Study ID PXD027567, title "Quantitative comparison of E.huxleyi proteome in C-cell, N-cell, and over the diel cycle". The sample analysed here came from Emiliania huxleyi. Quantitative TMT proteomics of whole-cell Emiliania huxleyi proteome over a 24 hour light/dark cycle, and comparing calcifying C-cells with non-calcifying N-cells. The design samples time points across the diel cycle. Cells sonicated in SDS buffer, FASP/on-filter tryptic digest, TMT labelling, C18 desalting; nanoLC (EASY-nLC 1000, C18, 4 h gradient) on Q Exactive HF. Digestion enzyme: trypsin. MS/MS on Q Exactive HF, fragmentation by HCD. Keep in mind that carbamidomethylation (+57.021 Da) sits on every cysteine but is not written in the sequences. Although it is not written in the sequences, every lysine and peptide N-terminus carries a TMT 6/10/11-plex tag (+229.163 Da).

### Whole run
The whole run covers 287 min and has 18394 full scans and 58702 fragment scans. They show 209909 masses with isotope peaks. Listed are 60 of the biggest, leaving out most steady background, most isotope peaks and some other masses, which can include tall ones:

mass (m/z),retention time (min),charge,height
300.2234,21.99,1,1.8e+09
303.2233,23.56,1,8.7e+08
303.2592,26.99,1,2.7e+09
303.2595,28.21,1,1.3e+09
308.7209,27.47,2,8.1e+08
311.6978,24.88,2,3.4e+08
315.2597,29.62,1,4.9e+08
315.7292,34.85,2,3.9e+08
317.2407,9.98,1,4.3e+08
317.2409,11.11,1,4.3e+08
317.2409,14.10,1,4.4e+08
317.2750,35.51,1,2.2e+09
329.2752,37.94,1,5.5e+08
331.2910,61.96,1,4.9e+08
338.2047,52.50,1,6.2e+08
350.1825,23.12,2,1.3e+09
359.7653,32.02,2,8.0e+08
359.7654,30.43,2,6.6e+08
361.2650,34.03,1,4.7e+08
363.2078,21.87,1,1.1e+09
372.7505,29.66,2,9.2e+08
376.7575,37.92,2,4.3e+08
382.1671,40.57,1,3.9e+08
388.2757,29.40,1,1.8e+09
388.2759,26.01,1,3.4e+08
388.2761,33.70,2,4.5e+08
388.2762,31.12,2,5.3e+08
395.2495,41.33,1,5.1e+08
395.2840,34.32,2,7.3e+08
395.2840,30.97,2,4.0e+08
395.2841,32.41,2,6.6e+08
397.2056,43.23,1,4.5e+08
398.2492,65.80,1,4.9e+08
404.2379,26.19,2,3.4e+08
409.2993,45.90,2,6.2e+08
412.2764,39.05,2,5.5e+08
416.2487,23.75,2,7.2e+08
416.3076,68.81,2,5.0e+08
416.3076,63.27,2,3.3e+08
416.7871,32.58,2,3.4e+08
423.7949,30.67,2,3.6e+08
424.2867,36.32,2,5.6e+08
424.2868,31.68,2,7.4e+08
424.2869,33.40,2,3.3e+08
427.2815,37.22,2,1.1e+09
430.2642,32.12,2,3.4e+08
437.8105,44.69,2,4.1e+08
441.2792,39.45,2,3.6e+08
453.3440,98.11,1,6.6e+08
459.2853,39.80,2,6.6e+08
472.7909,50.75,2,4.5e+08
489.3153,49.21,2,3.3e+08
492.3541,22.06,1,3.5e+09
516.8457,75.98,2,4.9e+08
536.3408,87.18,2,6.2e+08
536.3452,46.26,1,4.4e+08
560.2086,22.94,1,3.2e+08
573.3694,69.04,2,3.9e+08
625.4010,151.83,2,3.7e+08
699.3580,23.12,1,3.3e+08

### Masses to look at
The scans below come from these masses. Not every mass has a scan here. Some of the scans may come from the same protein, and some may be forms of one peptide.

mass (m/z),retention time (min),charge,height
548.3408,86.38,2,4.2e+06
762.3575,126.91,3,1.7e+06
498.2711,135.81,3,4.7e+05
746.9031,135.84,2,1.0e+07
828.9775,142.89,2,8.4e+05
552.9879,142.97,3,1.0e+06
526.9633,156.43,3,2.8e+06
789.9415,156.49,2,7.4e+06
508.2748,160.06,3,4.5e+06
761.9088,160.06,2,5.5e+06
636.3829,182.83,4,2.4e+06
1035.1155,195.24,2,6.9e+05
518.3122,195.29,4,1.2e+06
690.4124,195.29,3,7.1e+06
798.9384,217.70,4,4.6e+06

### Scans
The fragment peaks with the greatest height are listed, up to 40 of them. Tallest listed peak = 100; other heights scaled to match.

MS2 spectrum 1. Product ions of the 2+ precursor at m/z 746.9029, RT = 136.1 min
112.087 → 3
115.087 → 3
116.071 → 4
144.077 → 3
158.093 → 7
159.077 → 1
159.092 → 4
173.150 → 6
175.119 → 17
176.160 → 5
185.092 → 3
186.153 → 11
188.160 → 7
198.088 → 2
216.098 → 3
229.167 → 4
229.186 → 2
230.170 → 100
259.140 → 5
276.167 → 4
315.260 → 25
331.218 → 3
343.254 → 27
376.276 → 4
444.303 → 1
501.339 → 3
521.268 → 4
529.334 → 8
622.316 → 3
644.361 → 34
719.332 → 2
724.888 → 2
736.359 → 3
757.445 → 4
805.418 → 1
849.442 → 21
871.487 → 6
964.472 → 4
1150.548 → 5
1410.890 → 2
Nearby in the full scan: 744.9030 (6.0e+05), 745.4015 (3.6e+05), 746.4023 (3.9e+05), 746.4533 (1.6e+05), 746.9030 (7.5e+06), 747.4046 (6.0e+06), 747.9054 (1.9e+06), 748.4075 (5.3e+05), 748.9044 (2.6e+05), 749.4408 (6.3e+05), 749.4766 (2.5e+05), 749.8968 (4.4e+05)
Assignment: LWDLNTGSTTR - 0.99
From: Receptor of activated protein kinase C (EHUX00137_LOCUS44267, R1BX73)
Fragment assignments: Imm-R-NH3 (112.087); y1-NH3 (158.093); TG internal (159.077); Imm-W (159.092); y1 (175.119); NT-H2O internal (198.088); NT internal (216.098); intact tag (230.170); y2-NH3 (259.140); y2 (276.167); a1 (315.260); b1 (343.254); a2 (501.339); y5 (521.268); b2 (529.334); y6 (622.316); b3 (644.361); y7-NH3 (719.332); y7 (736.359); b4 (757.445); y8 (849.442); b5 (871.487); y9 (964.472); y10 (1150.548)

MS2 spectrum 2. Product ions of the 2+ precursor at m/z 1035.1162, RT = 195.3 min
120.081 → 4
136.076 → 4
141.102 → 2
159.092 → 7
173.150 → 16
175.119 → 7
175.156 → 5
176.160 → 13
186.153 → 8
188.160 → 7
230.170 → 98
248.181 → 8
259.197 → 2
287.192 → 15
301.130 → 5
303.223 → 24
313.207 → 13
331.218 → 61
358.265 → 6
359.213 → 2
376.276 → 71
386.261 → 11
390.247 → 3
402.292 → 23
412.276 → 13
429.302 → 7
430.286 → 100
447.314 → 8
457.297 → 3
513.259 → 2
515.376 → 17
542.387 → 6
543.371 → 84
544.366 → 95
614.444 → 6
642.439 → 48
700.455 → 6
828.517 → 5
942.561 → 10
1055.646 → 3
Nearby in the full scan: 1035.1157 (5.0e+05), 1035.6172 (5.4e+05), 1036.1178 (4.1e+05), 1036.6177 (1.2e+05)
Assignment: TVIVWNLAGGEGVPAK - 0.99
From: Receptor of activated protein kinase C (EHUX00137_LOCUS44267, R1BX73)
Fragment assignments: Imm-W (159.092); intact tag (230.170); WN internal (301.130); a1 (303.223); b1 (331.218); y1-H2O (358.265); y1 (376.276); a2 (402.292); b2-H2O (412.276); y2-H2O (429.302); b2 (430.286); y2 (447.314); a3 (515.376); b3 (543.371); y3 (544.366); a4 (614.444); b4 (642.439); y5 (700.455); b5 (828.517); b6 (942.561); b7 (1055.646)

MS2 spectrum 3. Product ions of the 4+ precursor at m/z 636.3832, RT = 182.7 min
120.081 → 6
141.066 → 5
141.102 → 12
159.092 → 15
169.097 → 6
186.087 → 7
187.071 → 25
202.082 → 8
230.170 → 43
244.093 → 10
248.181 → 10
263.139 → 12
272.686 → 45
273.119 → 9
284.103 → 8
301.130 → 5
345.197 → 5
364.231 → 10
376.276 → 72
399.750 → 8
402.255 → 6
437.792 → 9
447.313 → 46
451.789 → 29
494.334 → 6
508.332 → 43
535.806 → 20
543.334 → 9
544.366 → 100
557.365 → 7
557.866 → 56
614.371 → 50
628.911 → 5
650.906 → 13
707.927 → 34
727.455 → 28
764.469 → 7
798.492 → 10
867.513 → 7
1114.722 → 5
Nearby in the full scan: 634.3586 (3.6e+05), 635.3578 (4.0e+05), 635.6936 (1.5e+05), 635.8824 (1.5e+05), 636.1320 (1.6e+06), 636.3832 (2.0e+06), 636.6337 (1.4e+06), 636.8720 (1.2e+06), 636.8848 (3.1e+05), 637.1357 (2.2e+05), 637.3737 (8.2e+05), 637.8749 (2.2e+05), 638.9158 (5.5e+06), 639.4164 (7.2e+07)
Assignment: DKTVIVWNLAGGEGVPAK via the M+1 peak - 0.99
From: Receptor of activated protein kinase C (EHUX00137_LOCUS44267, R1BX73)
Fragment assignments: PA-CO internal (141.102); Imm-W (159.092); PA internal (169.097); AGG internal (186.087); GE internal (187.071); intact tag (230.170); GGE internal (244.093); y3++ (272.686); WN internal (301.130); b1 (345.197); y1 (376.276); b3++ (402.255); y2 (447.313); b4++ (451.789); b5++ (508.332); y3 (544.366); b6++ (557.866); b7++ (650.906); b8++ (707.927); b9++ (764.469); b6 (1114.722)

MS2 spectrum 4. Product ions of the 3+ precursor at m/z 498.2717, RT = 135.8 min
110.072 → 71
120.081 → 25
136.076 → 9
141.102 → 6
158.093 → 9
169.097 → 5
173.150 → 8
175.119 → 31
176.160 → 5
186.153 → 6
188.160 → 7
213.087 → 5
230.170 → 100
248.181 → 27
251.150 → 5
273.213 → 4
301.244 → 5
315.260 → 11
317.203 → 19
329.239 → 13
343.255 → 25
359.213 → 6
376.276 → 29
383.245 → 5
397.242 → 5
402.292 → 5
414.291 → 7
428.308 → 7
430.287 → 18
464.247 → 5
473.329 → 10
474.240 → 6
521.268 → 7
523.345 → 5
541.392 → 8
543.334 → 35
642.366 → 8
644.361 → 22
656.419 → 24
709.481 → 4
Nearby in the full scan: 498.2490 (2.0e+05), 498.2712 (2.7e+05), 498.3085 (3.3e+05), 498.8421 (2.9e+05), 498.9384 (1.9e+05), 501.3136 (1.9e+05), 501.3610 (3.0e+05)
Same neutral mass as scan 1, at another charge and at about the same time. The peaks in common include scan 1's b1, b3, y1 and y5.
Assignment: LWDLNTGSTTR - 0.99
From: Receptor of activated protein kinase C (EHUX00137_LOCUS44267, R1BX73)
Fragment assignments: y1-NH3 (158.093); y1 (175.119); intact tag (230.170); a1 (315.260); b1 (343.255); y4 (464.247); y5 (521.268); b3 (644.361)

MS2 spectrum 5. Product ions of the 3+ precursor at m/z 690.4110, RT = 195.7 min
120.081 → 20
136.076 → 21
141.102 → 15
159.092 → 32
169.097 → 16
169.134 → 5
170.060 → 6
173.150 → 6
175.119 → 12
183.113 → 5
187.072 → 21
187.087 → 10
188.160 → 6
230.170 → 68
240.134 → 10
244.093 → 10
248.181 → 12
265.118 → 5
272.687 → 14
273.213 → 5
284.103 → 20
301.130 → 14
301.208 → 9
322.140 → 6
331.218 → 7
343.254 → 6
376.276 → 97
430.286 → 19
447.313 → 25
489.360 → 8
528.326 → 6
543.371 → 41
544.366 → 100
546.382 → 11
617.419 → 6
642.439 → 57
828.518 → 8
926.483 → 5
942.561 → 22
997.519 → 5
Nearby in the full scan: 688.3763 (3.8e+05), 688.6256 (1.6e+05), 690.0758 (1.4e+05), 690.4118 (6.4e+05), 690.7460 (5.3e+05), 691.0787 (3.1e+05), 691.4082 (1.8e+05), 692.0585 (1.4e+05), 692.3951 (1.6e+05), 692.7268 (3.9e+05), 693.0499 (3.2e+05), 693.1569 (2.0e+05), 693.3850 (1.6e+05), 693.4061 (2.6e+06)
The same neutral mass as scan 2, at another charge and at about the same time. The peaks in common include scan 2's b2, b3, b4, b5, b6, y1, y2 and y3.
Assignment: TVIVWNLAGGEGVPAK - 0.99
From: Receptor of activated protein kinase C (EHUX00137_LOCUS44267, R1BX73)
Fragment assignments: PA-CO internal (141.102); Imm-W (159.092); PA internal (169.097); GE internal (187.072); intact tag (230.170); GGE internal (244.093); y3++ (272.687); WN internal (301.130); b1 (331.218); y1 (376.276); b2 (430.286); y2 (447.313); b3 (543.371); y3 (544.366); b4 (642.439); b5 (828.518); b6 (942.561)

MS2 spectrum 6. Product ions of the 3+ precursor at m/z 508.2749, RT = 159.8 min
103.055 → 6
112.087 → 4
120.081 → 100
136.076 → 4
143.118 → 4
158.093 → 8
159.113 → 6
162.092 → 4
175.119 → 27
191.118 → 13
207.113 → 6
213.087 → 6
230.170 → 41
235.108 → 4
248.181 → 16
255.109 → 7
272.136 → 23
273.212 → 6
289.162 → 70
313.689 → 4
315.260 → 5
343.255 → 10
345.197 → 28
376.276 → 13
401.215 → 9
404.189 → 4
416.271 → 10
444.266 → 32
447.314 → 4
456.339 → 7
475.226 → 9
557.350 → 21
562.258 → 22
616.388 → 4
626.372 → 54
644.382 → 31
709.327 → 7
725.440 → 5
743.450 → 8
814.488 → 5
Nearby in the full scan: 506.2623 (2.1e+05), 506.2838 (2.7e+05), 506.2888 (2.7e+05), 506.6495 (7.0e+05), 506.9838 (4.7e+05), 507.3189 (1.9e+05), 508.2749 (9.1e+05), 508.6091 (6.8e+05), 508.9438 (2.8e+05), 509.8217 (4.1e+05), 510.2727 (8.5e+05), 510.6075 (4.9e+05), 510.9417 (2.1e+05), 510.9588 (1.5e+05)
Assignment: DVLSVAFSADNR - 0.99
From: Receptor of activated protein kinase C (EHUX00137_LOCUS44267, R1BX73)
Fragment assignments: Imm-R-NH3 (112.087); Imm-F (120.081); y1-NH3 (158.093); y1 (175.119); FS-CO internal (207.113); intact tag (230.170); FS internal (235.108); y2-NH3 (272.136); y2 (289.162); b1 (345.197); y3 (404.189); a2 (416.271); b2 (444.266); y4 (475.226); b3 (557.350); y5 (562.258); a4 (616.388); b4-H2O (626.372); b4 (644.382); y6 (709.327); b5-H2O (725.440); b5 (743.450); b6 (814.488)

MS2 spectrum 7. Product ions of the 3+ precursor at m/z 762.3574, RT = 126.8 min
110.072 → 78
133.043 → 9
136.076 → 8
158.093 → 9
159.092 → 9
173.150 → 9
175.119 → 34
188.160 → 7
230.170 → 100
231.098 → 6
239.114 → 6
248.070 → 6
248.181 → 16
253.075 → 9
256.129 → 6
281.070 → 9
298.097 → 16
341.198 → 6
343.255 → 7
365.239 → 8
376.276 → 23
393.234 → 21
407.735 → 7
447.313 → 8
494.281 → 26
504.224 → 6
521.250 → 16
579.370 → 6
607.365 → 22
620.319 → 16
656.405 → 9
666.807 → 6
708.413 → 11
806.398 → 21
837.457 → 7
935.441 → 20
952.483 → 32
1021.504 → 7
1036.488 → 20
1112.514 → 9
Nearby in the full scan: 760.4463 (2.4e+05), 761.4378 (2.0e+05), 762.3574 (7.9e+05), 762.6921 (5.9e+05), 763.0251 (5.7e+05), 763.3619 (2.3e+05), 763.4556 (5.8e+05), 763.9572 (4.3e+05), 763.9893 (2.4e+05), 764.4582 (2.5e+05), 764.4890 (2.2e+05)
Assignment: YTITEDCHTEWVSCVR - 0.99
From: Receptor of activated protein kinase C (EHUX00137_LOCUS44267, R1BX73)
Fragment assignments: Imm-H (110.072); Imm-C(cam) (133.043); Imm-Y (136.076); y1-NH3 (158.093); Imm-W (159.092); y1 (175.119); intact tag (230.170); TE internal (231.098); HT internal (239.114); SC internal (248.070); CH internal (298.097); a1 (365.239); b1 (393.234); b2 (494.281); y4-NH3 (504.224); y4 (521.250); a3 (579.370); b3 (607.365); y5 (620.319); b9-H2O++ (666.807); b4 (708.413); y6 (806.398); b5 (837.457); y7 (935.441); b6 (952.483); y8 (1036.488); b7 (1112.514)

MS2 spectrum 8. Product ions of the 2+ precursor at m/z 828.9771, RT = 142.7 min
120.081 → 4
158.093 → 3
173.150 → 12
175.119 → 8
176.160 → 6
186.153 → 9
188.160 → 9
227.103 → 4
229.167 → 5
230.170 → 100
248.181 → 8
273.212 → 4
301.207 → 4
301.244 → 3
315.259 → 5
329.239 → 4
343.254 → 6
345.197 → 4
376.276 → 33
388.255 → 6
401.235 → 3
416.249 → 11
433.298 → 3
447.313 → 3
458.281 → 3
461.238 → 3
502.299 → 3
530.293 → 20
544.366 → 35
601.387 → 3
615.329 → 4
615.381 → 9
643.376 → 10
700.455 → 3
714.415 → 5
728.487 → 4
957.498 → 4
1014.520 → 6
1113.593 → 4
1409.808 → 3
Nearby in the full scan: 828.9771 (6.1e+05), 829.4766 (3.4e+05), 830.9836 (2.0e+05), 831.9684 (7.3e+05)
Relative to scan 5, this peptide measures about 412.27 Da lighter. The peaks in common include that scan's y1, y2 and y3. Shifted by that mass: that scan's b5 to 416.249 (b1 here), b6 to 530.293 (b2 here).
Assignment: WNLAGGEGVPAK - 0.99
From: Receptor of activated protein kinase C (EHUX00137_LOCUS44267, R1BX73)
Fragment assignments: intact tag (230.170); y1 (376.276); a1 (388.255); b1 (416.249); y2 (447.313); a2 (502.299); b2 (530.293); y3 (544.366); a3 (615.381); b3 (643.376); y5 (700.455); b4 (714.415); b7 (957.498); b8 (1014.520); b9 (1113.593)

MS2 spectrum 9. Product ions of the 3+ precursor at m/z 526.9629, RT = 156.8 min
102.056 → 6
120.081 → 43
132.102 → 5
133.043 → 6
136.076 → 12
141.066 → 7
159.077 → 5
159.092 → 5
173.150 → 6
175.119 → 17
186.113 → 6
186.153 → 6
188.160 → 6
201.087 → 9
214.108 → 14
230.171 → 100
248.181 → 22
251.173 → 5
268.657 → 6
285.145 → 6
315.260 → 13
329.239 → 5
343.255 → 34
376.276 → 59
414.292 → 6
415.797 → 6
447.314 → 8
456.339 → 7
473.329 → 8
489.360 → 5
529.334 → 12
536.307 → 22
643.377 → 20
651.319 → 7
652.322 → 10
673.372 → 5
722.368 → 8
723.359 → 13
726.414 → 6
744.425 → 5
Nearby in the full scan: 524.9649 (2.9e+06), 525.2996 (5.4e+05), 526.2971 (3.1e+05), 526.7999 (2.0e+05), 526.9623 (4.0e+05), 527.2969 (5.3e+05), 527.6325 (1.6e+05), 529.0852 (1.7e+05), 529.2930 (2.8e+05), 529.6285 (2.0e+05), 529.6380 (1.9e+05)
Assignment: LWNTLGECK - 0.99
From: Receptor of activated protein kinase C (EHUX00137_LOCUS44267, R1BX73)
Fragment assignments: Imm-E (102.056); Imm-C(cam) (133.043); Imm-W (159.092); intact tag (230.171); y2++ (268.657); a1 (315.260); b1 (343.255); y1 (376.276); b2 (529.334); y2 (536.307); b3 (643.377); y4 (722.368); b4-H2O (726.414); b4 (744.425)

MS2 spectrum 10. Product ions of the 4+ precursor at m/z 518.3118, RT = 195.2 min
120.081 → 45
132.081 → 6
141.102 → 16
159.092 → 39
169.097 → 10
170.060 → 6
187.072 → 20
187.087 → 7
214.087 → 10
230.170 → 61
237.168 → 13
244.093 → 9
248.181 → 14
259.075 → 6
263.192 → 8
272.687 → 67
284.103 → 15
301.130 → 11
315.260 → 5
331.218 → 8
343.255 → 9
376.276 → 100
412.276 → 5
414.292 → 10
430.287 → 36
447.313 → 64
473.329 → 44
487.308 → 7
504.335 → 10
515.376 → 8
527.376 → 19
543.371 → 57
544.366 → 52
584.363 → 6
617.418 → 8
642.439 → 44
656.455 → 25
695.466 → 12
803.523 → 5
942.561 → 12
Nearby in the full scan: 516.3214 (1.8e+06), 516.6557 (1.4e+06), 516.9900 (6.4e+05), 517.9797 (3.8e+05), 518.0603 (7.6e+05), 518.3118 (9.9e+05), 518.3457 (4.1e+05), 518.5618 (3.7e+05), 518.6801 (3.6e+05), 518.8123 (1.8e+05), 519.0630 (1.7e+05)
Assignment: TVIVWNLAGGEGVPAK via the M+1 peak - 0.99
From: Receptor of activated protein kinase C (EHUX00137_LOCUS44267, R1BX73)
Fragment assignments: PA-CO internal (141.102); Imm-W (159.092); PA internal (169.097); GE internal (187.072); intact tag (230.170); GGE internal (244.093); y3++ (272.687); WN internal (301.130); b1 (331.218); y1 (376.276); b2-H2O (412.276); b2 (430.287); y2 (447.313); a3 (515.376); b3 (543.371); y3 (544.366); b4 (642.439); b6 (942.561)

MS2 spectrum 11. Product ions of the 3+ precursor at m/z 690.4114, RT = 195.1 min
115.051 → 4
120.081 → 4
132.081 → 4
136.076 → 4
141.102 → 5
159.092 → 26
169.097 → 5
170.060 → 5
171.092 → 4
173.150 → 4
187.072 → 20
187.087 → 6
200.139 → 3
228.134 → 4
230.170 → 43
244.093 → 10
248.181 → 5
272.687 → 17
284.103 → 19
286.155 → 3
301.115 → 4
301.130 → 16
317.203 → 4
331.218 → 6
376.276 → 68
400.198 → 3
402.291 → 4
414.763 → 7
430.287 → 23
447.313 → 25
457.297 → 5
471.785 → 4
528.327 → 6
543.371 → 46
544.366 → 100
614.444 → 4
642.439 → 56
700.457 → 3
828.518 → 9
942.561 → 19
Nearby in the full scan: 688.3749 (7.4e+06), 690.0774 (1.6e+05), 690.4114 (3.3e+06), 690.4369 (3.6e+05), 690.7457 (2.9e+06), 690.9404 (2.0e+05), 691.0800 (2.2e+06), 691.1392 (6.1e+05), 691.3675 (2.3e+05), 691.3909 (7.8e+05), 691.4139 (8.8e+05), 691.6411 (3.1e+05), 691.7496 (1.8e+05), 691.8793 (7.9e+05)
Same precursor as scan 5. Recurring here: that scan's b3, b4, b5, b6, y1, y2, y3 and y3++.
Assignment: TVIVWNLAGGEGVPAK - 0.99
From: Receptor of activated protein kinase C (EHUX00137_LOCUS44267, R1BX73)
Fragment assignments: GG internal (115.051); PA-CO internal (141.102); Imm-W (159.092); PA internal (169.097); GE internal (187.072); NL-CO internal (200.139); NL internal (228.134); intact tag (230.170); GGE internal (244.093); y3++ (272.687); VW internal (286.155); GGEG internal (301.115); WN internal (301.130); b1 (331.218); y1 (376.276); VWN internal (400.198); a2 (402.291); b2 (430.287); y2 (447.313); b3 (543.371); y3 (544.366); a4 (614.444); b4 (642.439); y5 (700.457); b5 (828.518); b6 (942.561)

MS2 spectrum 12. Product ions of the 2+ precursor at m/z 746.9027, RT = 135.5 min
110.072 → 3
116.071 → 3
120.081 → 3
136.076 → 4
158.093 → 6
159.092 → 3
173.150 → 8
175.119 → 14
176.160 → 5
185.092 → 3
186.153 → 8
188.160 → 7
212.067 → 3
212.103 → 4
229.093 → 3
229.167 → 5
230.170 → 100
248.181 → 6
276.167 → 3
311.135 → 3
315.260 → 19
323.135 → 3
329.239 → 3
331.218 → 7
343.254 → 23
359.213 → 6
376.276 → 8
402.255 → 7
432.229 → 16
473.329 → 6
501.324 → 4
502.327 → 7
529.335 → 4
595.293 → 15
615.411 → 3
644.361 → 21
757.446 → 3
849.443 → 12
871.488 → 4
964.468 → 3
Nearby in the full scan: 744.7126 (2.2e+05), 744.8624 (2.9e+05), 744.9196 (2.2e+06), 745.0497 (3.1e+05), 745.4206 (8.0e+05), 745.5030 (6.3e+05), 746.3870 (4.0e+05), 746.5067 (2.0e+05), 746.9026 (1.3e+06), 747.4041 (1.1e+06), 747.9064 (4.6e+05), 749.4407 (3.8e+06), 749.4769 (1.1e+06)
The same precursor as scan 1. Recurring here: that scan's b2, b3, b4, b5, y1, y2, y8 and y9.
Assignment: LWDLNTGSTTR - 0.99
From: Receptor of activated protein kinase C (EHUX00137_LOCUS44267, R1BX73)
Fragment assignments: y1-NH3 (158.093); Imm-W (159.092); y1 (175.119); intact tag (230.170); y2 (276.167); a1 (315.260); b1 (343.254); b2 (529.335); b3 (644.361); b4 (757.446); y8 (849.443); b5 (871.488); y9 (964.468)

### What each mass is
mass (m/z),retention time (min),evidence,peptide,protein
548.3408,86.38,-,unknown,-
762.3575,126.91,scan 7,YTITEDCHTEWVSCVR,Receptor of activated protein kinase C (R1BX73)
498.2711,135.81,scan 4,LWDLNTGSTTR,Receptor of activated protein kinase C (R1BX73)
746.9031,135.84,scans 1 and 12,LWDLNTGSTTR,Receptor of activated protein kinase C (R1BX73)
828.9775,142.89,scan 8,WNLAGGEGVPAK,Receptor of activated protein kinase C (R1BX73)
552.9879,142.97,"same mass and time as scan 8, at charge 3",WNLAGGEGVPAK,Receptor of activated protein kinase C (R1BX73)
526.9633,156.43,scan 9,LWNTLGECK,Receptor of activated protein kinase C (R1BX73)
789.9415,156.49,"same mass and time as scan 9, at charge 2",LWNTLGECK,Receptor of activated protein kinase C (R1BX73)
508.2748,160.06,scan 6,DVLSVAFSADNR,Receptor of activated protein kinase C (R1BX73)
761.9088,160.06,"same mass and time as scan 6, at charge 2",DVLSVAFSADNR,Receptor of activated protein kinase C (R1BX73)
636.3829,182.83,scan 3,DKTVIVWNLAGGEGVPAK via the M+1 peak,Receptor of activated protein kinase C (R1BX73)
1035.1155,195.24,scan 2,TVIVWNLAGGEGVPAK,Receptor of activated protein kinase C (R1BX73)
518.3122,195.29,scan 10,TVIVWNLAGGEGVPAK via the M+1 peak,Receptor of activated protein kinase C (R1BX73)
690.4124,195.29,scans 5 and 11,TVIVWNLAGGEGVPAK,Receptor of activated protein kinase C (R1BX73)
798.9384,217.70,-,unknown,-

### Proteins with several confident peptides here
- Scans 1, 2, 3, 4, 5, 6, 7, 8, 9, 10, 11 and 12: 7 peptides of Receptor of activated protein kinase C (EHUX00137_LOCUS44267, R1BX73). These scans cover residues 37-54, 86-96, 104-115 and 128-152 of its 313 residues.